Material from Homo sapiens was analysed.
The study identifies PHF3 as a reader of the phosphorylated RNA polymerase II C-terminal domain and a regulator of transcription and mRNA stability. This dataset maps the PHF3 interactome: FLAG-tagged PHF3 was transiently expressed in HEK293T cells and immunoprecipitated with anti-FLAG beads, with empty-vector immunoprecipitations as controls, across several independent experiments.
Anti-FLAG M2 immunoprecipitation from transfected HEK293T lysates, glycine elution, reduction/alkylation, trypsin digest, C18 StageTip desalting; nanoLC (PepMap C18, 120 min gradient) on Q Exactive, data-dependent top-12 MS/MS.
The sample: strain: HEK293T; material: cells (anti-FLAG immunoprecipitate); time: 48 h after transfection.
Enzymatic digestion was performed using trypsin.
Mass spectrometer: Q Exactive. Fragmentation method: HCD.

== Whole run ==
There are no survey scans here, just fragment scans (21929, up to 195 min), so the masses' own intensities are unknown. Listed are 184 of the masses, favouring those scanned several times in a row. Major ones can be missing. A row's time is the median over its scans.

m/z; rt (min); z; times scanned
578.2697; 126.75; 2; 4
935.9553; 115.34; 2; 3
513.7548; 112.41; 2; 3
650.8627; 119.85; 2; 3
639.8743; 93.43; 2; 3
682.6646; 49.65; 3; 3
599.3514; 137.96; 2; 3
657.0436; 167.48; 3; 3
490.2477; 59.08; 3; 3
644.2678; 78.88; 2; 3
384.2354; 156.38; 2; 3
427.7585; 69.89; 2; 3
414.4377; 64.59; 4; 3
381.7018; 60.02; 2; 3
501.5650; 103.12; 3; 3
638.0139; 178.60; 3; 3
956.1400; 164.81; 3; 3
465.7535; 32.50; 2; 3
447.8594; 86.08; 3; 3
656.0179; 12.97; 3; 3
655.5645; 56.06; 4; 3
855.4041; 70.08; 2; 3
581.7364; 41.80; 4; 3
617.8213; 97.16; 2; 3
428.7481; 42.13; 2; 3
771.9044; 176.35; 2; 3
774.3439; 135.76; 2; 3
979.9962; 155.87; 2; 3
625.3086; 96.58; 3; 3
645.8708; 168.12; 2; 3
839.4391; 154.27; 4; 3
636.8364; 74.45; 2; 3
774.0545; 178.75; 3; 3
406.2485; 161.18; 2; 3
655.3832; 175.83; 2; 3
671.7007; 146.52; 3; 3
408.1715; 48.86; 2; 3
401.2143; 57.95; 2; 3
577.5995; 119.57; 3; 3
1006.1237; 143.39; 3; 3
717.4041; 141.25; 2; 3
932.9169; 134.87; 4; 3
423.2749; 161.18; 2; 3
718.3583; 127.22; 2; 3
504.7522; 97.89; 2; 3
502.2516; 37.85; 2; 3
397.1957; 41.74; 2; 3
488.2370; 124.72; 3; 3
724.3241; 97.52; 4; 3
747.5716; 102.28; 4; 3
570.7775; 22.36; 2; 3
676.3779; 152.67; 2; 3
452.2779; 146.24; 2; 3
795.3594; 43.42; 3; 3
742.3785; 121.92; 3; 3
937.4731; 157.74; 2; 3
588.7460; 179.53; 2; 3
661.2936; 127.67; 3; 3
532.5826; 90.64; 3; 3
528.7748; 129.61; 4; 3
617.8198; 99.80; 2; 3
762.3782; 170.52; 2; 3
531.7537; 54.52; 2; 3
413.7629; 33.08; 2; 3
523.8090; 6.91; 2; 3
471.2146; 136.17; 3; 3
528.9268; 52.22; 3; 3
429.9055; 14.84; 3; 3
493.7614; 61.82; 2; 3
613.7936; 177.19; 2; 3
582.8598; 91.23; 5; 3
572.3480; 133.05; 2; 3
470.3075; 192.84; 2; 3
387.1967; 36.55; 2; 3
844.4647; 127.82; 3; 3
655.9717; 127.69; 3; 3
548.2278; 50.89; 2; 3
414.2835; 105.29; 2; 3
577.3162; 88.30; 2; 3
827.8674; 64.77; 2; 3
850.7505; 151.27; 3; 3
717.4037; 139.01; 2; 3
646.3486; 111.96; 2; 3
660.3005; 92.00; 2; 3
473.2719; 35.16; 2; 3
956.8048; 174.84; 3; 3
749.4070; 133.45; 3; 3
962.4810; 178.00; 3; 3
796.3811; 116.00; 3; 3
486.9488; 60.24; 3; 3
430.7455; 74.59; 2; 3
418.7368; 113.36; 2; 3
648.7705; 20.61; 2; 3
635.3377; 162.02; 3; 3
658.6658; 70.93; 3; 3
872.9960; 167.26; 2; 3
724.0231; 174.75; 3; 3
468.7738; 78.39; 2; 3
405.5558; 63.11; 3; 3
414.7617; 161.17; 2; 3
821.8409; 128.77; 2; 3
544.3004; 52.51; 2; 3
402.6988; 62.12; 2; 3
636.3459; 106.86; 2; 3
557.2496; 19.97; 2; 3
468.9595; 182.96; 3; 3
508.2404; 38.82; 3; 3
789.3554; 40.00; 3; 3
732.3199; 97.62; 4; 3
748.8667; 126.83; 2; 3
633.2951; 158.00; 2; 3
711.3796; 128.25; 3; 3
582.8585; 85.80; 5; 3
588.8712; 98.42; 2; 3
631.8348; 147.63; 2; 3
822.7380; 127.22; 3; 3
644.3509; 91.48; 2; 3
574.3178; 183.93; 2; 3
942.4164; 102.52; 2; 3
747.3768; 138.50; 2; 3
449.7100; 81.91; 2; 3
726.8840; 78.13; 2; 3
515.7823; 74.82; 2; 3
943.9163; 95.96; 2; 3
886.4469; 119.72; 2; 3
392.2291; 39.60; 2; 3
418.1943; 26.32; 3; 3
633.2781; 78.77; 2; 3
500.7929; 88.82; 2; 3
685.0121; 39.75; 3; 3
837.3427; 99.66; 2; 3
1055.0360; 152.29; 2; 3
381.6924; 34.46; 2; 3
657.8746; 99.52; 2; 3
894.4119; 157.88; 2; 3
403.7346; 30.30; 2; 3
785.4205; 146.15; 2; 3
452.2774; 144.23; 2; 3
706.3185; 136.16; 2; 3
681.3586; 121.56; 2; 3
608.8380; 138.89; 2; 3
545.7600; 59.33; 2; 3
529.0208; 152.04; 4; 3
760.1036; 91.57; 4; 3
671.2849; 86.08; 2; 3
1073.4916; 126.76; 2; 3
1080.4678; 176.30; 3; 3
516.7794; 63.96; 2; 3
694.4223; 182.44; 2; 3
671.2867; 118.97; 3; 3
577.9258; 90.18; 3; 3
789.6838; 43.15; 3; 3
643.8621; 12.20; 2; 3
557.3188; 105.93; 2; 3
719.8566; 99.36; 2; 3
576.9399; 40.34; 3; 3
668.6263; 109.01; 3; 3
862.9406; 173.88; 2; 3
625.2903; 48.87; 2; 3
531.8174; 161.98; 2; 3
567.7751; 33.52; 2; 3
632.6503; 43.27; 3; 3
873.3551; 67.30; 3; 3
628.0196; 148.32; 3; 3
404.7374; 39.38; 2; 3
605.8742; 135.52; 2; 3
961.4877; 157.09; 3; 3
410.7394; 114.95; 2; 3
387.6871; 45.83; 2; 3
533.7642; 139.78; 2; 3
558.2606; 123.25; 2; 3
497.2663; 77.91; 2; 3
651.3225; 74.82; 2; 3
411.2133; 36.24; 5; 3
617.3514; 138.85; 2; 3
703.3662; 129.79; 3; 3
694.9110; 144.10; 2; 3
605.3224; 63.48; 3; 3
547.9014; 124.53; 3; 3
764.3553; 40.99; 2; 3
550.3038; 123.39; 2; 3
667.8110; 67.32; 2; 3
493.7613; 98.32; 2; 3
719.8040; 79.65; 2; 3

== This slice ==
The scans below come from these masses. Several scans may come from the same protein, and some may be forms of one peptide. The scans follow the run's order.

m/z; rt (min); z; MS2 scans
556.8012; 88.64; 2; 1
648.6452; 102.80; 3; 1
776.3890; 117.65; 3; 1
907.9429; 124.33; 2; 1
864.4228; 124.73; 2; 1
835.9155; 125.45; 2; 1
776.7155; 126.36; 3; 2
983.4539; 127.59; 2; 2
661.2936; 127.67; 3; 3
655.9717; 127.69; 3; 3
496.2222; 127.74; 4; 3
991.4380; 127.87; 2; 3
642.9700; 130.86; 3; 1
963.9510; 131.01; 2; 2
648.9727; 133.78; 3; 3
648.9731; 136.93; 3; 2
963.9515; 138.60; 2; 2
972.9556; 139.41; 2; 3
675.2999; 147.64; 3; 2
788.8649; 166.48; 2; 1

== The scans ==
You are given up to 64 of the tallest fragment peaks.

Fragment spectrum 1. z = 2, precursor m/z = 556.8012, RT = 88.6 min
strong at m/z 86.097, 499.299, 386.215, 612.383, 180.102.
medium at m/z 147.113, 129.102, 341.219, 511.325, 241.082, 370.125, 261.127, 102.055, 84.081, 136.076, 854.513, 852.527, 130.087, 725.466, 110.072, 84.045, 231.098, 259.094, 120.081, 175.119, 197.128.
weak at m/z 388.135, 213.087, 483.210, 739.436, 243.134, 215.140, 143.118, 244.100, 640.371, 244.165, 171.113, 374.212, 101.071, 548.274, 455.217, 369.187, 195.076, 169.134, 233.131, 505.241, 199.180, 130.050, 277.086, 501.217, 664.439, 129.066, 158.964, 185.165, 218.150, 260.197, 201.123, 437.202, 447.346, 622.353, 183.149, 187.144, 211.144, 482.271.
Best match: EEELILPNR (very strong)
From: PHD finger protein 3 (PHF3, Q92576)
Identified fragments: immonium E-H2O = 84.045 | immonium L/I = 86.097 | a1 = 102.055 | y1 = 175.119 | internal-LP-CO = 183.149 | internal-LP = 211.144 | internal-EL-CO = 215.140 | a2 = 231.098 | b2-H2O = 241.082 | internal-EL = 243.134 | b2 = 259.094 | y3-NH3 = 369.187 | b3-H2O = 370.125 | y3 = 386.215 | b3 = 388.135 | y4-NH3 = 482.271 | b4-H2O = 483.210 | y4 = 499.299 | b4 = 501.217 | y5 = 612.383 | y6 = 725.466 | y7 = 854.513

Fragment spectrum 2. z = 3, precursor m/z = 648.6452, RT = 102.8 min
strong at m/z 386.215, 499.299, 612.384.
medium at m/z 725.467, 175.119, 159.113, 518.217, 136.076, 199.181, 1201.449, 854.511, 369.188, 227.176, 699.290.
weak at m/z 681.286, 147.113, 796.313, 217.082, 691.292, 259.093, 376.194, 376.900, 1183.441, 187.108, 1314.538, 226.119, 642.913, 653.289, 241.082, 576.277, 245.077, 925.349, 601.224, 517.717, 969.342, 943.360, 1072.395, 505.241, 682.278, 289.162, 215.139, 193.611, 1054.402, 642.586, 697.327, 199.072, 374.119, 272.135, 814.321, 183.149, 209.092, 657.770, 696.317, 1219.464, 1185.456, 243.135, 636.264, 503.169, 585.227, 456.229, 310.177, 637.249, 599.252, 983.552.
Relative to scan 1, this peptide measures about 831.33 Da heavier. The peaks in common include scan 1's y1, y3, y4, y5, y6 and y7. Moved by the same mass: scan 1's b3 to 1219.464 (b11 here).
Best match: ESGNDTIDEEELILPNR (very strong)
From: PHD finger protein 3 (PHF3, Q92576)
Identified fragments: y1 = 175.119 | y3²⁺ = 193.611 | b2-H2O = 199.072 | internal-LI-CO = 199.181 | internal-TI = 215.139 | b2 = 217.082 | internal-LI = 227.176 | internal-EE-H2O = 241.082 | internal-EL = 243.135 | internal-DE = 245.077 | internal-EE = 259.093 | y2-NH3 = 272.135 | y2 = 289.162 | y3-NH3 = 369.188 | internal-DEE = 374.119 | y3 = 386.215 | y4 = 499.299 | b5 = 503.169 | y5 = 612.384 | b7-H2O = 699.290 | y6 = 725.467 | b8-H2O = 814.321 | y7 = 854.511 | b9-H2O = 943.360 | y8 = 983.552 | b11-H2O = 1201.449 | b11 = 1219.464 | b12-H2O = 1314.538

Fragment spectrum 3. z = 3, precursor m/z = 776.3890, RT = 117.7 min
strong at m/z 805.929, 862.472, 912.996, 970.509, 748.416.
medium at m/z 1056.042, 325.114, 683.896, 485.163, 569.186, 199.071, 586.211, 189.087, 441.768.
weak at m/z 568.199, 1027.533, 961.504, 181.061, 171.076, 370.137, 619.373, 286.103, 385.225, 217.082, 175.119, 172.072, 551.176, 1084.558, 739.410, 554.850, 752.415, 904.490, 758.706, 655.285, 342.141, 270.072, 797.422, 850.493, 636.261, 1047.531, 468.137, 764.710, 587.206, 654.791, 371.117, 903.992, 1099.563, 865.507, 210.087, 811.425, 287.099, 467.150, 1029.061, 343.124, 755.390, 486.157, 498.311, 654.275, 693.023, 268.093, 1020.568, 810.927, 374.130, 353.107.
Against scan 2, this peptide measures about 383.23 Da heavier. Shared peaks include that scan's b2 and y1. Moved by the same mass, divided by the ion's charge: that scan's y3²⁺ to 385.225 (y6²⁺ here).
Best match: ESGNDTIDEEELILPNRNLR (very strong)
From: PHD finger protein 3 (PHF3, Q92576)
Identified fragments: internal-GN = 172.072 | y1 = 175.119 | a2 = 189.087 | b2-H2O = 199.071 | b2 = 217.082 | internal-GND = 287.099 | b4-H2O = 370.137 | b4-NH3 = 371.117 | internal-SGND = 374.130 | y6²⁺ = 385.225 | y7²⁺ = 441.768 | b5-H2O = 485.163 | y8²⁺ = 498.311 | y9²⁺ = 554.850 | b6-H2O = 586.211 | y10²⁺ = 619.373 | y11²⁺ = 683.896 | y12-H2O²⁺ = 739.410 | y12²⁺ = 748.416 | y6-NH3 = 752.415 | y13-NH3²⁺ = 797.422 | y13²⁺ = 805.929 | y14²⁺ = 862.472 | y7-NH3 = 865.507 | y15-H2O²⁺ = 903.992 | y15-NH3²⁺ = 904.490 | y15²⁺ = 912.996 | y16-H2O²⁺ = 961.504 | y16²⁺ = 970.509 | y17²⁺ = 1027.533 | y18-NH3²⁺ = 1047.531 | y18²⁺ = 1056.042 | y19²⁺ = 1099.563

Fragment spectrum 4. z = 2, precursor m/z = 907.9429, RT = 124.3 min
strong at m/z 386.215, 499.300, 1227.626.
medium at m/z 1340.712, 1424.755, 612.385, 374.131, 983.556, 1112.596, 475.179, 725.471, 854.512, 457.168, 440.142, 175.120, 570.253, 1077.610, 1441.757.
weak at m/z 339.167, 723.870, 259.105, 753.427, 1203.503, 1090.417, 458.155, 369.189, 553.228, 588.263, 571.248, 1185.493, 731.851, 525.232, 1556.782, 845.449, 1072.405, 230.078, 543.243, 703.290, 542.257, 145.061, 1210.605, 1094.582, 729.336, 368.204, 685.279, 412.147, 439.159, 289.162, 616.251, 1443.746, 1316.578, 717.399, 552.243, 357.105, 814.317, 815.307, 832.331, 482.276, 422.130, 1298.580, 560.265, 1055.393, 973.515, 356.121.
Relative to scan 2, the neutral mass is about 129.04 Da lighter. Shared peaks include that scan's y1, y2, y3, y4, y5, y6, y7 and y8. Moved by the same mass: scan 2's b5 to 374.131 (b4 here), b11 to 1090.417 (b10 here).
Best match: SGNDTIDEEELILPNR (very strong)
From: PHD finger protein 3 (PHF3, Q92576)
Identified fragments: b2 = 145.061 | y1 = 175.120 | internal-ND = 230.078 | b3 = 259.105 | y2 = 289.162 | b4-H2O = 356.121 | b4-NH3 = 357.105 | y3-H2O = 368.204 | y3-NH3 = 369.189 | b4 = 374.131 | y3 = 386.215 | b5-H2O = 457.168 | b5-NH3 = 458.155 | b5 = 475.179 | y4-NH3 = 482.276 | y4 = 499.300 | a6 = 560.265 | b6-H2O = 570.253 | b6 = 588.263 | y5 = 612.385 | b7-H2O = 685.279 | b7 = 703.290 | y6 = 725.471 | b8-H2O = 814.317 | b8-NH3 = 815.307 | b8 = 832.331 | y7 = 854.512 | y8 = 983.556 | b10-H2O = 1072.405 | b10 = 1090.417 | y9-H2O = 1094.582 | y9 = 1112.596 | b11-H2O = 1185.493 | b11 = 1203.503 | y10-NH3 = 1210.605 | y10 = 1227.626 | b12-H2O = 1298.580 | b12 = 1316.578 | y11 = 1340.712 | y12 = 1441.757 | y13 = 1556.782

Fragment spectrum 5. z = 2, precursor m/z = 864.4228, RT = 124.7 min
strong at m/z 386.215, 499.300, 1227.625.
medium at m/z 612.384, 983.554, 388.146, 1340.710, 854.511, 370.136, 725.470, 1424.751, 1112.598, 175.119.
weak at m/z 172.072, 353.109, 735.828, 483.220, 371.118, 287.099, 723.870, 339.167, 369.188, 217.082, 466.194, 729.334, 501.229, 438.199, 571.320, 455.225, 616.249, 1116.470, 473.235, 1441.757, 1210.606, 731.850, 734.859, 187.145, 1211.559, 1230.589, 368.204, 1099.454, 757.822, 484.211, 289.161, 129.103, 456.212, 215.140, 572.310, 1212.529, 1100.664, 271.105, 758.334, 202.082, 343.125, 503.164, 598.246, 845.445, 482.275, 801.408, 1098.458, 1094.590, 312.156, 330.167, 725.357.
Relative to scan 4, this peptide measures about 87.04 Da lighter. Shared peaks include scan 4's y5, y6, y7, y8, y9, y10, y11 and y12. Moved by the same mass: scan 4's b4 to 287.099 (b3 here), b5 to 388.146 (b4 here), b6 to 501.229 (b5 here), b11 to 1116.470 (b10 here).
Best match: GNDTIDEEELILPNR (very strong)
From: PHD finger protein 3 (PHF3, Q92576)
Identified fragments: b2 = 172.072 | y1 = 175.119 | internal-TI-CO = 187.145 | internal-TI = 215.140 | internal-DT = 217.082 | b3 = 287.099 | y2 = 289.161 | internal-DTI-H2O = 312.156 | internal-DTI = 330.167 | y3-H2O = 368.204 | y3-NH3 = 369.188 | b4-H2O = 370.136 | b4-NH3 = 371.118 | y3 = 386.215 | b4 = 388.146 | a5 = 473.235 | y4-NH3 = 482.275 | b5-H2O = 483.220 | y4 = 499.300 | b5 = 501.229 | internal-DEEE = 503.164 | b6-H2O = 598.246 | y5 = 612.384 | y6 = 725.470 | y7 = 854.511 | y8 = 983.554 | y9-H2O = 1094.590 | b10-H2O = 1098.458 | b10-NH3 = 1099.454 | y9 = 1112.598 | b10 = 1116.470 | y10-NH3 = 1210.606 | b11-NH3 = 1212.529 | y10 = 1227.625 | y11 = 1340.710 | y12 = 1441.757

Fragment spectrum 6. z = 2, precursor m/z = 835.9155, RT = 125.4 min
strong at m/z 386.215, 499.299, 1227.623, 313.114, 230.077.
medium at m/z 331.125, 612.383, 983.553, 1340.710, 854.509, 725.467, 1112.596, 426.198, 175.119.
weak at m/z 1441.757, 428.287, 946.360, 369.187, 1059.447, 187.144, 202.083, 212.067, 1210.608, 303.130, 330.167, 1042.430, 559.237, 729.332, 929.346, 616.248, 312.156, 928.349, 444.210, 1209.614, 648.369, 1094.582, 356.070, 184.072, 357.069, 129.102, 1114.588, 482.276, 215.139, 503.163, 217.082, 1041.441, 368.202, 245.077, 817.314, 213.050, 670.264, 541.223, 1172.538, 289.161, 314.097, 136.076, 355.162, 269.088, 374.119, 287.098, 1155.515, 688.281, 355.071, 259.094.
Compared with scan 5, the neutral mass is about 57.01 Da lighter. The peaks in common include that scan's y5, y6, y7, y8, y9, y10, y11 and y12. Moved by the same mass: scan 5's b3 to 230.077 (b2 here), b4 to 331.125 (b3 here), b5 to 444.210 (b4 here), b10 to 1059.447 (b9 here).
Best match: NDTIDEEELILPNR (very strong)
From: PHD finger protein 3 (PHF3, Q92576)
Identified fragments: y1 = 175.119 | internal-TI-CO = 187.144 | a2 = 202.083 | b2-H2O = 212.067 | b2-NH3 = 213.050 | internal-TI = 215.139 | internal-DT = 217.082 | b2 = 230.077 | internal-DE = 245.077 | internal-EE = 259.094 | y2 = 289.161 | a3 = 303.130 | internal-DTI-H2O = 312.156 | b3-H2O = 313.114 | b3-NH3 = 314.097 | internal-DTI = 330.167 | b3 = 331.125 | y3-H2O = 368.202 | y3-NH3 = 369.187 | internal-DEE = 374.119 | y3 = 386.215 | b4-H2O = 426.198 | b4 = 444.210 | y4-NH3 = 482.276 | y4 = 499.299 | internal-DEEE = 503.163 | b5-H2O = 541.223 | b5 = 559.237 | y5 = 612.383 | b6-H2O = 670.264 | b6 = 688.281 | y6 = 725.467 | b7 = 817.314 | y7 = 854.509 | b8-H2O = 928.349 | b8-NH3 = 929.346 | b8 = 946.360 | y8 = 983.553 | b9-H2O = 1041.441 | b9-NH3 = 1042.430 | b9 = 1059.447 | y9-H2O = 1094.582 | y9 = 1112.596 | b10-NH3 = 1155.515 | b10 = 1172.538 | y10-H2O = 1209.614 | y10-H2O isotope = 1210.608 | y10 = 1227.623 | y11 = 1340.710 | y12 = 1441.757

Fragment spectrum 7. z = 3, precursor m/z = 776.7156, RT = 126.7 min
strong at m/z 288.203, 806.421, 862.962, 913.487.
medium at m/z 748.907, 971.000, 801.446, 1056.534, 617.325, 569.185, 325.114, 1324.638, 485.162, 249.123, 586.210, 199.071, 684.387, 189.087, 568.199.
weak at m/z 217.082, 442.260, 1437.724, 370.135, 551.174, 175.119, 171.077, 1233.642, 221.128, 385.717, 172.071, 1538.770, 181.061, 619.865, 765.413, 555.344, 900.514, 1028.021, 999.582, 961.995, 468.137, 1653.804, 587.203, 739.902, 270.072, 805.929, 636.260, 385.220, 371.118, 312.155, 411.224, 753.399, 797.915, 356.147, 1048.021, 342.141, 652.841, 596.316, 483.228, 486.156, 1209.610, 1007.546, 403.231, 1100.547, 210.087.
Compared with scan 3, this peptide measures about 0.98 Da heavier. Shared peaks include that scan's b2 and y1. Shifted by that mass, divided by the ion's charge: scan 3's y6²⁺ to 385.717, y7²⁺ to 442.260, y9²⁺ to 555.344, y10²⁺ to 619.865, y11²⁺ to 684.387.
Best match: ESGNDTIDEEELILPNRN(deam)LR (very strong)
From: PHD finger protein 3 (PHF3, Q92576)
Identified fragments: internal-GN = 172.071 | y1 = 175.119 | a2 = 189.087 | b2-H2O = 199.071 | b2 = 217.082 | y2 = 288.203 | b4-H2O = 370.135 | b4-NH3 = 371.118 | y3-H2O = 385.220 | y6²⁺ = 385.717 | y3 = 403.231 | y7²⁺ = 442.260 | internal-PNRN(deam) = 483.228 | b5-H2O = 485.162 | y9²⁺ = 555.344 | b6-H2O = 586.210 | internal-PNRN(deam)L = 596.316 | y10²⁺ = 619.865 | y11²⁺ = 684.387 | y12-H2O²⁺ = 739.902 | y12²⁺ = 748.907 | y6-NH3 = 753.399 | y13²⁺ = 806.421 | y14²⁺ = 862.962 | y15²⁺ = 913.487 | y16-H2O²⁺ = 961.995 | y16²⁺ = 971.000 | y17²⁺ = 1028.021 | y18-NH3²⁺ = 1048.021 | y18²⁺ = 1056.534

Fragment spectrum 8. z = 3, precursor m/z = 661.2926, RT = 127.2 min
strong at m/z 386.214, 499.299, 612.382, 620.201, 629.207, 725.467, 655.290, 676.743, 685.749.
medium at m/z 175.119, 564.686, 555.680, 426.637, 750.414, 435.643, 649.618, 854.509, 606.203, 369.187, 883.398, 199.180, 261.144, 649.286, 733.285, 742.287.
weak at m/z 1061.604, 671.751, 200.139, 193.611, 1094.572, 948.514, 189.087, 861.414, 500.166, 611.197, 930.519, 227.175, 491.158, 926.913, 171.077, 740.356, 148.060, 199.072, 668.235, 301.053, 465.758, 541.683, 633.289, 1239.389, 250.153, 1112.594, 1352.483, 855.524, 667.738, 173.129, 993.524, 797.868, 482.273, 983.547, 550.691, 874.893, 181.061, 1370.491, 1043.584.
Against scan 2, this peptide measures about 37.94 Da heavier. Recurring here: that scan's y1, y3, y3²⁺, y4, y5, y6, y7 and y8.
Best match: ESGNDTIDEEELILPNR with a calcium ion in place of two protons (+37.947 Da); the site is not settled (strong)
From: PHD finger protein 3 (PHF3, Q92576)
Identified fragments: y1 = 175.119 | a2 = 189.087 | y3²⁺ = 193.611 | b2-H2O = 199.072 | internal-LI-CO = 199.180 | internal-LI = 227.175 | y4²⁺ = 250.153 | y3-NH3 = 369.187 | y3 = 386.214 | y4-NH3 = 482.273 | y4 = 499.299 | y5 = 612.382 | y10²⁺ = 633.289 | precursor-H2O³⁺ = 655.290 | y6 = 725.467 | y12²⁺ = 740.356 | y13²⁺ = 797.868 | y7 = 854.509 | y15-NH3²⁺ = 874.893 | y15²⁺ = 883.398 | y16²⁺ = 926.913 | y8 = 983.547 | y9 = 1112.594 | b11-H2O = 1239.389 | b12-H2O = 1352.483 | b12 = 1370.491

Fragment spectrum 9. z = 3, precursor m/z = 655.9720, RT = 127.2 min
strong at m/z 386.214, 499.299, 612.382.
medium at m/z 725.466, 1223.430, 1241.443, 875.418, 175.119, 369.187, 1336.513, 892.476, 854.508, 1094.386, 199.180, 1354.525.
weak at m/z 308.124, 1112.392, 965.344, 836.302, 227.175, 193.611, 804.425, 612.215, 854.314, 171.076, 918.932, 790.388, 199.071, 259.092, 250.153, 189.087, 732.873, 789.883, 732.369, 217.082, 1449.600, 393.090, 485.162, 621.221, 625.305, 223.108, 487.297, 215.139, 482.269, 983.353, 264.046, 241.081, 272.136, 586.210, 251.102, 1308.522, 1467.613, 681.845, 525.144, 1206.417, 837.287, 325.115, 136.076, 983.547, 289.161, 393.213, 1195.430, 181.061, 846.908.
Against scan 2, the neutral mass is about 21.98 Da heavier. The peaks in common include scan 2's y2, y3, y3²⁺, y4, y5, y6, y7 and y8. Shifted by that mass: scan 2's b11 to 1241.443.
Best match: ESGNDTIDEEELILPNR + a sodium ion in place of a proton (+21.982 Da) (site open) (strong)
From: PHD finger protein 3 (PHF3, Q92576)
Identified fragments: y1 = 175.119 | a2 = 189.087 | y3²⁺ = 193.611 | b2-H2O = 199.071 | internal-LI-CO = 199.180 | internal-TI = 215.139 | b2 = 217.082 | internal-LI = 227.175 | internal-EE-H2O = 241.081 | y4²⁺ = 250.153 | internal-EE = 259.092 | y2-NH3 = 272.136 | y2 = 289.161 | y3-NH3 = 369.187 | y3 = 386.214 | y4-NH3 = 482.269 | b5-H2O = 485.162 | y4 = 499.299 | internal-DE(na)EE = 525.144 | b6-H2O = 586.210 | y5 = 612.382 | y10²⁺ = 625.305 | y11²⁺ = 681.845 | y6 = 725.466 | y12²⁺ = 732.369 | y12²⁺ isotope = 732.873 | y13²⁺ = 789.883 | y13²⁺ isotope = 790.388 | y14²⁺ = 846.908 | y7 = 854.508 | y15²⁺ = 875.418 | y16²⁺ = 918.932 | b9-H2O = 965.344 | b9 = 983.353 | y8 = 983.547 | b10-H2O = 1094.386 | b10 = 1112.392 | b11-H2O = 1223.430 | b11 = 1241.443 | b12-H2O = 1336.513 | b12 = 1354.525 | b13-H2O = 1449.600 | b13 = 1467.613

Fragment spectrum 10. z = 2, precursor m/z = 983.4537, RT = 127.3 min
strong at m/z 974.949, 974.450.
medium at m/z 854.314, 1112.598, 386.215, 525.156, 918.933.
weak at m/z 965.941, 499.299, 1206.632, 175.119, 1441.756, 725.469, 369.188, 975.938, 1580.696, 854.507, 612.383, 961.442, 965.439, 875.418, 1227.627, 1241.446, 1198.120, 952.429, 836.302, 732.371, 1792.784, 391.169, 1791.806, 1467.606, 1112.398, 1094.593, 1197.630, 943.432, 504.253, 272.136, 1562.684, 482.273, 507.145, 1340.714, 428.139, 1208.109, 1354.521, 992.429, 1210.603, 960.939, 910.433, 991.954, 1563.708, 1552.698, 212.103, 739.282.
Best match: no peptide assigned

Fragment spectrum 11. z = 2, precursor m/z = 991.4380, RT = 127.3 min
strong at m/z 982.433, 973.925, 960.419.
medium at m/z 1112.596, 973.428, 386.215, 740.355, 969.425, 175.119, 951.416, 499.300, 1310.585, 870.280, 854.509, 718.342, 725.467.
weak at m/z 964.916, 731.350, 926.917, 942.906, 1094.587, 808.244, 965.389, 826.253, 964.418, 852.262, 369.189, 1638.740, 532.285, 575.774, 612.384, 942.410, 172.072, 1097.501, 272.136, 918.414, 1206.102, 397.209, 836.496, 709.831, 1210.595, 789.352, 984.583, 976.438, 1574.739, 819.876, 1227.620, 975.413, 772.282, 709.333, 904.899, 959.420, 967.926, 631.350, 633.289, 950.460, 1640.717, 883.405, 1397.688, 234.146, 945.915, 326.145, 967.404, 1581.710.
Best match: not identified

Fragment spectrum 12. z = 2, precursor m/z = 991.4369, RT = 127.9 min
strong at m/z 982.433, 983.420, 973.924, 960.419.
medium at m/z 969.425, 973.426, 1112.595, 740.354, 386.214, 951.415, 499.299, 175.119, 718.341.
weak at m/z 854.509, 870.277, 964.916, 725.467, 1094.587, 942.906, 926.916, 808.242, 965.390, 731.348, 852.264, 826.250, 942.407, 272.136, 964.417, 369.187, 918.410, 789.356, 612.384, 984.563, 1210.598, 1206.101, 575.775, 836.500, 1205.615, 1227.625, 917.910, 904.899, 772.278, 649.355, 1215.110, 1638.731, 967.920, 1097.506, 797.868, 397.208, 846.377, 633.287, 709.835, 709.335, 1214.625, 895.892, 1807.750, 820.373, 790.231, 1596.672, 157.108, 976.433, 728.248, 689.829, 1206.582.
Best match: unidentified

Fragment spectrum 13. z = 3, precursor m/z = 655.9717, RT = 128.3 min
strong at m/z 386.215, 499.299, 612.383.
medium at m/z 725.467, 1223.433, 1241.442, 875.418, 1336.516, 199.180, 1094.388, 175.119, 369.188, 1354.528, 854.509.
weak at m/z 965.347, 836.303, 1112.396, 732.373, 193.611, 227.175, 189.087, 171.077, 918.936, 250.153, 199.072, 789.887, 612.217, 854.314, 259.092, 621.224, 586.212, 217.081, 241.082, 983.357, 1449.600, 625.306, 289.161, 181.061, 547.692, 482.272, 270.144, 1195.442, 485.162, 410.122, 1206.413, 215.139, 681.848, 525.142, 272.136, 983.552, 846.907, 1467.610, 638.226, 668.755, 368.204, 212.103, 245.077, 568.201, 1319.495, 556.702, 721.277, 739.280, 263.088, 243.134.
The same precursor as scan 9. A modification may sit on another residue here, which would move the fragments between the two sites. Shared peaks include scan 9's y8, y10²⁺, y11²⁺, y12²⁺, y13²⁺, y14²⁺, y15²⁺ and y16²⁺.
Best match: ESGNDTIDEEELILPNR + a sodium ion in place of a proton (+21.982 Da) (site open) (strong)
From: PHD finger protein 3 (PHF3, Q92576)
Identified fragments: y1 = 175.119 | a2 = 189.087 | y3²⁺ = 193.611 | b2-H2O = 199.072 | internal-LI-CO = 199.180 | internal-PN = 212.103 | internal-TI = 215.139 | b2 = 217.081 | internal-LI = 227.175 | internal-EE-H2O = 241.082 | internal-EL = 243.134 | y4²⁺ = 250.153 | internal-EE = 259.092 | y2-NH3 = 272.136 | y2 = 289.161 | y3-H2O = 368.204 | y3-NH3 = 369.188 | y3 = 386.215 | y4-NH3 = 482.272 | b5-H2O = 485.162 | y4 = 499.299 | internal-D(na)EEE = 525.142 | b6-H2O = 586.212 | y5 = 612.383 | y10²⁺ = 625.306 | y11²⁺ = 681.848 | y6 = 725.467 | y12²⁺ = 732.373 | y13²⁺ = 789.887 | b8-H2O = 836.303 | y14²⁺ = 846.907 | b8 = 854.314 | y7 = 854.509 | y15²⁺ = 875.418 | y16²⁺ = 918.936 | b9-H2O = 965.347 | b9 = 983.357 | y8 = 983.552 | b10-H2O = 1094.388 | b10 = 1112.396 | b11-H2O = 1223.433 | b11 = 1241.442 | b12-H2O = 1336.516 | b12 = 1354.528 | b13-H2O = 1449.600 | b13 = 1467.610

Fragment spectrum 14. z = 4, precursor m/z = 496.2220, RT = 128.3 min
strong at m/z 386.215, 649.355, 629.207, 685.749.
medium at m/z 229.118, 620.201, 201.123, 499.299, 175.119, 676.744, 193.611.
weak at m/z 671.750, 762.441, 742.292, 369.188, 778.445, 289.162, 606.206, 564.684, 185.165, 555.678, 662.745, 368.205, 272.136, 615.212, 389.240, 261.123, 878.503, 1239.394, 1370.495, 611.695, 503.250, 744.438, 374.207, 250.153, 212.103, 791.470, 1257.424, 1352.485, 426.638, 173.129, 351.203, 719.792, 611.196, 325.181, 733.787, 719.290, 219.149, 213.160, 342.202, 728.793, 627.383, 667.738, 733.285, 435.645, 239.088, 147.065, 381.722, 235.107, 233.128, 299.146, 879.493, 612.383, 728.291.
Best match: ESGNDTIDEEELILPNR plus a calcium ion in place of two protons (+37.947 Da), site not determined (weak)
From: PHD finger protein 3 (PHF3, Q92576), if the peptide is right
Identified fragments: y1 = 175.119 | y3²⁺ = 193.611 | y4²⁺ = 250.153 | y2-NH3 = 272.136 | y2 = 289.162 | y3-H2O = 368.205 | y3-NH3 = 369.188 | y3 = 386.215 | y4 = 499.299 | y5 = 612.383 | b11-H2O = 1239.394 | b12-H2O = 1352.485 | b12 = 1370.495

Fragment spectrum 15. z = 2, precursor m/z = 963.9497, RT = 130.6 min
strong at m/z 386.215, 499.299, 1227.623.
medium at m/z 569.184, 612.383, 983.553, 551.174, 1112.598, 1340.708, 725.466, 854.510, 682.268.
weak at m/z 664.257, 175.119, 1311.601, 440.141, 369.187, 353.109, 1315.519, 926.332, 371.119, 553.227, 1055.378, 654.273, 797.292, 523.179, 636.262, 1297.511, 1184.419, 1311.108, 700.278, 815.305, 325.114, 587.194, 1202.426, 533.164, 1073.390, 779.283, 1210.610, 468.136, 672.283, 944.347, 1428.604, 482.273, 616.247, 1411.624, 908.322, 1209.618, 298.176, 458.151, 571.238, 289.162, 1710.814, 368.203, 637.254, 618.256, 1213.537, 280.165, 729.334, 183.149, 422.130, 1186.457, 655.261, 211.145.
Relative to scan 2, the neutral mass is about 17.03 Da lighter. Shared peaks include that scan's y1, y2, y3, y4, y5, y6, y7 and y8. Shifted by that mass: scan 2's b11 to 1202.426.
Best match: ESGN(-nh3)DTIDEEELILPNR (moderate)
From: PHD finger protein 3 (PHF3, Q92576), if the peptide is right
Identified fragments: y1 = 175.119 | internal-LP-CO = 183.149 | internal-LP = 211.145 | y2 = 289.162 | b4-H2O = 353.109 | y3-H2O = 368.203 | y3-NH3 = 369.187 | b4 = 371.119 | y3 = 386.215 | b5-H2O = 468.136 | y4-NH3 = 482.273 | y4 = 499.299 | b6-H2O = 569.184 | b6 = 587.194 | y5 = 612.383 | a7 = 672.283 | b7-H2O = 682.268 | b7 = 700.278 | y6 = 725.466 | b8-H2O = 797.292 | b8 = 815.305 | y7 = 854.510 | b9-H2O = 926.332 | b9 = 944.347 | y8 = 983.553 | b10-H2O = 1055.378 | b10 = 1073.390 | y9 = 1112.598 | b11-H2O = 1184.419 | b11 = 1202.426 | y10-H2O = 1209.618 | y10 = 1227.623 | b12-H2O = 1297.511 | b12 = 1315.519 | y11 = 1340.708 | b13 = 1428.604 | y15 = 1710.814

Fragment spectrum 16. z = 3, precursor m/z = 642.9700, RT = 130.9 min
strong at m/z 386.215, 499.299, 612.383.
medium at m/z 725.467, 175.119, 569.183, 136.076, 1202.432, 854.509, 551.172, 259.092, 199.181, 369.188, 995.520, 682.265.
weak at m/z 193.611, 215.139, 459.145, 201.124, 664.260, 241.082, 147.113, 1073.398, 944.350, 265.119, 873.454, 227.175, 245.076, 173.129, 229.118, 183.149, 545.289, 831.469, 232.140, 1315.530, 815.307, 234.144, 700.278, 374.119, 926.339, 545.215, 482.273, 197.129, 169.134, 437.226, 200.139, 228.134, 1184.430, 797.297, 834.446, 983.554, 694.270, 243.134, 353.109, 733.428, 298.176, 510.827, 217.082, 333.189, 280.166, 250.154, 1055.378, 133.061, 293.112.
Against scan 2, the neutral mass is about 17.03 Da lighter. The peaks in common include scan 2's y1, y3, y3²⁺, y4, y5, y6, y7 and y8. Moved by the same mass: scan 2's b11 to 1202.432.
Best match: ESGN(-nh3)DTIDEEELILPNR (moderate)
From: PHD finger protein 3 (PHF3, Q92576), if the peptide is right
Identified fragments: y1 = 175.119 | y3²⁺ = 193.611 | internal-TI-H2O = 197.129 | internal-LI-CO = 199.181 | internal-ID-CO = 201.124 | internal-TI = 215.139 | b2 = 217.082 | internal-LI = 227.175 | internal-ID = 229.118 | internal-EE-H2O = 241.082 | internal-EL = 243.134 | internal-DE = 245.076 | y4²⁺ = 250.154 | internal-EE = 259.092 | b4-H2O = 353.109 | y3-NH3 = 369.188 | internal-DEE = 374.119 | y3 = 386.215 | y4-NH3 = 482.273 | y4 = 499.299 | b6-H2O = 569.183 | y5 = 612.383 | b7-H2O = 682.265 | b7 = 700.278 | y6 = 725.467 | b8-H2O = 797.297 | b8 = 815.307 | y7 = 854.509 | b9-H2O = 926.339 | b9 = 944.350 | y8 = 983.554 | b10-H2O = 1055.378 | b10 = 1073.398 | b11-H2O = 1184.430 | b11 = 1202.432 | b12 = 1315.530

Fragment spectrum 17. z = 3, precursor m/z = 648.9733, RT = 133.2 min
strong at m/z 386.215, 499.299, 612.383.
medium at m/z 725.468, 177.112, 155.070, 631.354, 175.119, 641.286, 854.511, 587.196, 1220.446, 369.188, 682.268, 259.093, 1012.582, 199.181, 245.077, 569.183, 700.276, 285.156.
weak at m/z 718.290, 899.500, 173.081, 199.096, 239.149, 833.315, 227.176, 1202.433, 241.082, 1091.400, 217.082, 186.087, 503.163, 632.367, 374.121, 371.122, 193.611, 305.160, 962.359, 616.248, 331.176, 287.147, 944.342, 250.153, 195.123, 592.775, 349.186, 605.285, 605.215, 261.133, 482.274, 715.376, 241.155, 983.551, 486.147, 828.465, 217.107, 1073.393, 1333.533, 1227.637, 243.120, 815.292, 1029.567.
Compared with scan 2, the neutral mass is about 0.98 Da heavier. Recurring here: that scan's y1, y3, y3²⁺, y4, y5, y6, y7 and y8. Shifted by that mass: scan 2's b11 to 1220.446.
Best match: ESGN(deam)DTIDEEELILPNR (strong)
From: PHD finger protein 3 (PHF3, Q92576)
Identified fragments: y1 = 175.119 | y3²⁺ = 193.611 | internal-LI-CO = 199.181 | b2 = 217.082 | internal-LI = 227.176 | internal-EE-H2O = 241.082 | internal-DE = 245.077 | y4²⁺ = 250.153 | internal-EE = 259.093 | y3-NH3 = 369.188 | b4-H2O = 371.122 | internal-DEE = 374.121 | y3 = 386.215 | y4-NH3 = 482.274 | b5-H2O = 486.147 | y4 = 499.299 | internal-DEEE = 503.163 | b6-H2O = 587.196 | y5 = 612.383 | b7-H2O = 700.276 | b7 = 718.290 | y6 = 725.468 | b8 = 833.315 | y7 = 854.511 | b9-H2O = 944.342 | b9 = 962.359 | y8 = 983.551 | b10-H2O = 1073.393 | b10 = 1091.400 | b11-H2O = 1202.433 | b11 = 1220.446 | b12 = 1333.533

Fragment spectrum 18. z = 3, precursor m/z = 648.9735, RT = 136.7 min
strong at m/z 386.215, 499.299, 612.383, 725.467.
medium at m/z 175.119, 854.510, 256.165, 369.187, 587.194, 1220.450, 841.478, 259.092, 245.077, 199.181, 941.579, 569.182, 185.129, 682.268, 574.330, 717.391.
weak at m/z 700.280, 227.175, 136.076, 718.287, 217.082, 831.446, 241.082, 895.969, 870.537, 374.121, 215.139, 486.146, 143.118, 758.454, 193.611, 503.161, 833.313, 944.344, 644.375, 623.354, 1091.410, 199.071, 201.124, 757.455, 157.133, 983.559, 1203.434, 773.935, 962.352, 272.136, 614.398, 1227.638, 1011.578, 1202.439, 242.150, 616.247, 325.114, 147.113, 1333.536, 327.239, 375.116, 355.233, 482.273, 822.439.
The same precursor as scan 17, but 3 min later. Recurring here: that scan's y1, y3, y3²⁺, y4, y5, y6, y7 and y8.
Best match: ESGN(deam)DTIDEEELILPNR (strong)
From: PHD finger protein 3 (PHF3, Q92576)
Identified fragments: y1 = 175.119 | y3²⁺ = 193.611 | b2-H2O = 199.071 | internal-LI-CO = 199.181 | internal-TI = 215.139 | b2 = 217.082 | internal-LI = 227.175 | internal-EE-H2O = 241.082 | internal-DE = 245.077 | internal-EE = 259.092 | y2-NH3 = 272.136 | y3-NH3 = 369.187 | internal-DEE = 374.121 | internal-SGN(deam)D = 375.116 | y3 = 386.215 | y4-NH3 = 482.273 | b5-H2O = 486.146 | y4 = 499.299 | internal-DEEE = 503.161 | b6-H2O = 587.194 | y5 = 612.383 | b7-H2O = 700.280 | b7 = 718.287 | y6 = 725.467 | b8 = 833.313 | y7 = 854.510 | b9-H2O = 944.344 | b9 = 962.352 | y8 = 983.559 | b10 = 1091.410 | b11-H2O = 1202.439 | b11-NH3 = 1203.434 | b11 = 1220.450 | y10 = 1227.638 | b12 = 1333.536

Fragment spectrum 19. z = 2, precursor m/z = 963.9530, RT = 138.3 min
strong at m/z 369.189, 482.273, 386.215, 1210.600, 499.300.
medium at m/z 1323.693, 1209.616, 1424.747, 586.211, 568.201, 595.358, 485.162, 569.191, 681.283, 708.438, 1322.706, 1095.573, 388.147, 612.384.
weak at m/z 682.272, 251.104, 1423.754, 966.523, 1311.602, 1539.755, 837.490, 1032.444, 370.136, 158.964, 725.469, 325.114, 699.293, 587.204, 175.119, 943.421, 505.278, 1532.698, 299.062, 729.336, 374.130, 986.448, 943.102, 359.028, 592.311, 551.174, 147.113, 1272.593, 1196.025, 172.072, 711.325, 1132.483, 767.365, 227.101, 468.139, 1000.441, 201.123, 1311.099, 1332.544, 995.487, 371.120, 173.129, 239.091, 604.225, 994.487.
Best match: unknown

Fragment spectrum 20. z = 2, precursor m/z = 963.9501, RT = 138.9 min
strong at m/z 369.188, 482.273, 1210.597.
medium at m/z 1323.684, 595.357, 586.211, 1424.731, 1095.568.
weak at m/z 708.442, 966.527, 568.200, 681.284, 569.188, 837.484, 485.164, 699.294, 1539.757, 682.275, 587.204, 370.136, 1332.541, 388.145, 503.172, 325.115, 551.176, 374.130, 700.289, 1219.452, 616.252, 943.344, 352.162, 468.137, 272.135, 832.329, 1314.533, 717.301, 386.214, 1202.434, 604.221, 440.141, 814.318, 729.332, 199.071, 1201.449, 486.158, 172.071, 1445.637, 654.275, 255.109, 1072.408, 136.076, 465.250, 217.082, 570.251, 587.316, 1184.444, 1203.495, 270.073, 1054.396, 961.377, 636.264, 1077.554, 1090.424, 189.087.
Relative to scan 2, this peptide measures about 17.03 Da lighter. The peaks in common include scan 2's b2, b5 and b11. Moved by the same mass: scan 2's y2 to 272.135, y3 to 369.188, y4 to 482.273, y5 to 595.357, y6 to 708.442.
Best match: ESGNDTIDEEELILPN(-nh3)R (moderate)
From: PHD finger protein 3 (PHF3, Q92576), if the peptide is right
Identified fragments: internal-GN = 172.071 | a2 = 189.087 | b2-H2O = 199.071 | b2 = 217.082 | y2-NH3 = 255.109 | y2 = 272.135 | y3-NH3 = 352.162 | y3 = 369.188 | b4-H2O = 370.136 | internal-SGND = 374.130 | b4 = 388.145 | y4-NH3 = 465.250 | y4 = 482.273 | b5-H2O = 485.164 | b5 = 503.172 | b6-H2O = 586.211 | y5 = 595.357 | b6 = 604.221 | b7-H2O = 699.294 | y6 = 708.442 | b7 = 717.301 | b8-H2O = 814.318 | b8 = 832.329 | y7 = 837.484 | b9 = 961.377 | y8 = 966.527 | b10-H2O = 1072.408 | y9-H2O = 1077.554 | b10 = 1090.424 | y9 = 1095.568 | b11-H2O = 1201.449 | b11-NH3 = 1202.434 | y10 = 1210.597 | b11 = 1219.452 | b12-H2O = 1314.533 | y11 = 1323.684 | b12 = 1332.541 | y12 = 1424.731 | b13 = 1445.637 | y13 = 1539.757

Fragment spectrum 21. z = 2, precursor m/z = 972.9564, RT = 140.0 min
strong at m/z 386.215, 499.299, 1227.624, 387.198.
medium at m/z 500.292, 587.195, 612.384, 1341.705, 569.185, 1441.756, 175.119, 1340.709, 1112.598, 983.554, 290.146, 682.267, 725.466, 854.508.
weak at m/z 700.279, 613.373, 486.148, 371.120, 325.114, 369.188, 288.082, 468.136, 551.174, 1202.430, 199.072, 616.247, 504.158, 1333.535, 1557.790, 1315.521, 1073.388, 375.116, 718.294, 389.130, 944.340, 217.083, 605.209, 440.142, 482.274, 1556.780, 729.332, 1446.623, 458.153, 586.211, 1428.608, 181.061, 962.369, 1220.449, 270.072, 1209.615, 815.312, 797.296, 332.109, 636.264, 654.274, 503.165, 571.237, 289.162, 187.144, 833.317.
The same neutral mass as scan 17, in a different charge state, but 7 min later. The peaks in common include scan 17's b12, y1, y3, y4, y5, y6, y7 and y8.
Best match: ESGN(deam)DTIDEEELILPNR (very strong)
From: PHD finger protein 3 (PHF3, Q92576)
Identified fragments: y1 = 175.119 | b2-H2O = 199.072 | b2 = 217.083 | internal-GN(deam)D = 288.082 | y2 = 289.162 | internal-N(deam)DT = 332.109 | y3-NH3 = 369.188 | b4-H2O = 371.120 | internal-SGN(deam)D = 375.116 | y3 = 386.215 | b4 = 389.130 | y4-NH3 = 482.274 | b5-H2O = 486.148 | y4 = 499.299 | internal-DEEE = 503.165 | b5 = 504.158 | b6-H2O = 587.195 | b6 = 605.209 | y5 = 612.384 | b7-H2O = 700.279 | b7 = 718.294 | y6 = 725.466 | b8-H2O = 815.312 | b8 = 833.317 | y7 = 854.508 | b9-H2O = 944.340 | b9 = 962.369 | y8 = 983.554 | b10-H2O = 1073.388 | y9 = 1112.598 | b11-H2O = 1202.430 | y10-H2O = 1209.615 | b11 = 1220.449 | y10 = 1227.624 | b12-H2O = 1315.521 | b12 = 1333.535 | y11 = 1340.709 | y11 isotope = 1341.705 | b13-H2O = 1428.608 | y12 = 1441.756 | b13 = 1446.623 | y13 = 1556.780 | y13 isotope = 1557.790

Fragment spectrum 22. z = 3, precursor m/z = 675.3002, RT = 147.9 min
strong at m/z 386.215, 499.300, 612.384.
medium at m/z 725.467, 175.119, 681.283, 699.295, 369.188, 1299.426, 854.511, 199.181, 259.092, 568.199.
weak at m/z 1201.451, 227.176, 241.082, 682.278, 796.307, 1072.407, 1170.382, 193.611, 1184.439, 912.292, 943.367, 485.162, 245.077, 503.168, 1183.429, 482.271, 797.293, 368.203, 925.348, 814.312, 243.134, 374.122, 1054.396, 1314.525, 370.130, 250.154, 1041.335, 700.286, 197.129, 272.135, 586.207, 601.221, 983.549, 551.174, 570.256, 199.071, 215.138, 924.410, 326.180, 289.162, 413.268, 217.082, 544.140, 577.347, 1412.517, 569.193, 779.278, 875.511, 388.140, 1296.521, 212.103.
Compared with scan 2, this peptide measures about 79.96 Da heavier. Recurring here: scan 2's y2, y3, y3²⁺, y4, y5, y6, y7 and y8. Shifted by that mass: that scan's b11 to 1299.426.
Best match: ESGNDT(ph)IDEEELILPNR (strong)
From: PHD finger protein 3 (PHF3, Q92576)
Identified fragments: y1 = 175.119 | y3²⁺ = 193.611 | b2-H2O = 199.071 | internal-LI-CO = 199.181 | internal-PN = 212.103 | internal-EL-CO = 215.138 | b2 = 217.082 | internal-LI = 227.176 | internal-EE-H2O = 241.082 | internal-EL = 243.134 | internal-DE = 245.077 | y4²⁺ = 250.154 | internal-EE = 259.092 | y2-NH3 = 272.135 | y2 = 289.162 | y3-H2O = 368.203 | y3-NH3 = 369.188 | internal-DEE = 374.122 | y3 = 386.215 | y4-NH3 = 482.271 | b5-H2O = 485.162 | y4 = 499.300 | b6-H3PO4 = 586.207 | y5 = 612.384 | b7-H3PO4 = 699.295 | y6 = 725.467 | y7 = 854.511 | b8 = 912.292 | b9-H3PO4 = 943.367 | y8 = 983.549 | b9 = 1041.335 | b10-H3PO4 = 1072.407 | b10 = 1170.382 | b11-H3PO4 = 1201.451 | b11 = 1299.426 | b12-H3PO4 = 1314.525 | b12 = 1412.517

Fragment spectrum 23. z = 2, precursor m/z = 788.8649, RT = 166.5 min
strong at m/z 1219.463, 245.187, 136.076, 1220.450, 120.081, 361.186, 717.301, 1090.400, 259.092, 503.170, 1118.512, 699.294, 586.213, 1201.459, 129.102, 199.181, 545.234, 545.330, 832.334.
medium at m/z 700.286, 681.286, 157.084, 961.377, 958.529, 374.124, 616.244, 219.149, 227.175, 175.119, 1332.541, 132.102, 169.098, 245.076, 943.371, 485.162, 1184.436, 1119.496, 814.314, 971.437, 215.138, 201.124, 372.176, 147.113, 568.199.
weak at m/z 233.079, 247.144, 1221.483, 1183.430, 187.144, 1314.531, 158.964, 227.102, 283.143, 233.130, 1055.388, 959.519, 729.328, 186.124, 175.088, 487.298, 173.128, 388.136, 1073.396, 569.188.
Against scan 2, the neutral mass is about 367.20 Da lighter. Recurring here: scan 2's b5 and b11. Moved by the same mass: scan 2's y4 to 132.102 (y1 here), y5 to 245.187 (y2 here).
Best match: ESGNDTIDEEELIL (very strong)
From: PHD finger protein 3 (PHF3, Q92576)
Identified fragments: y1 = 132.102 | internal-TI-CO = 187.144 | internal-TI = 215.138 | y2-H2O = 227.175 | internal-DE = 245.076 | y2 = 245.187 | internal-EE = 259.092 | internal-EEL = 372.176 | internal-EEE = 388.136 | b5-H2O = 485.162 | b5 = 503.170 | b6-H2O = 586.213 | b7-H2O = 699.294 | b7-NH3 = 700.286 | b7 = 717.301 | b8-H2O = 814.314 | b8 = 832.334 | b9-H2O = 943.371 | b9 = 961.377 | b10-NH3 = 1073.396 | b10 = 1090.400 | b11-H2O = 1201.459 | b11 = 1219.463 | b12-H2O = 1314.531 | b12 = 1332.541

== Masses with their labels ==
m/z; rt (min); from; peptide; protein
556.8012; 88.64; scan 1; EEELILPNR; PHF3
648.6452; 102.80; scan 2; ESGNDTIDEEELILPNR; PHF3
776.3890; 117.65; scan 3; ESGNDTIDEEELILPNRNLR; PHF3
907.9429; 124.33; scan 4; SGNDTIDEEELILPNR; PHF3
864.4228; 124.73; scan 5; GNDTIDEEELILPNR; PHF3
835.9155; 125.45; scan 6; NDTIDEEELILPNR; PHF3
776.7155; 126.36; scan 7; ESGNDTIDEEELILPNRN(deam)LR; PHF3
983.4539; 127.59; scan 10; no label; -
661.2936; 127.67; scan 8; ESGNDTIDEEELILPNR plus a calcium ion in place of two protons (+37.947 Da), site not determined; PHF3
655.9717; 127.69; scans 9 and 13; ESGNDTIDEEELILPNR, carrying a sodium ion in place of a proton (+21.982 Da) at an undetermined site; PHF3
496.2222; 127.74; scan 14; ESGNDTIDEEELILPNR + a calcium ion in place of two protons (+37.947 Da) (site open) (only a guess); PHF3, if the peptide is right
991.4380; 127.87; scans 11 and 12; no label; -
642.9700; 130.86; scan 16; ESGN(-nh3)DTIDEEELILPNR (uncertain); PHF3, if the peptide is right
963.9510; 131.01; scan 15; ESGN(-nh3)DTIDEEELILPNR (uncertain); PHF3, if the peptide is right
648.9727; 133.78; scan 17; ESGN(deam)DTIDEEELILPNR; PHF3
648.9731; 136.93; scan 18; ESGN(deam)DTIDEEELILPNR; PHF3
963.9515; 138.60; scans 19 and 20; ESGNDTIDEEELILPN(-nh3)R (uncertain); PHF3, if the peptide is right
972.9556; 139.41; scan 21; ESGN(deam)DTIDEEELILPNR; PHF3
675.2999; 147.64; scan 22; ESGNDT(ph)IDEEELILPNR; PHF3
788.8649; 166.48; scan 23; ESGNDTIDEEELIL; PHF3

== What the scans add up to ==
- Scans 1, 2, 3, 4, 5, 6, 7, 8, 9, 13, 17, 18, 21, 22 and 23: 7 peptides of PHD finger protein 3 (PHF3, Q92576). These scans cover residues 96-115 of its 2039 residues. Scans 14, 15, 16 and 20 may belong here too.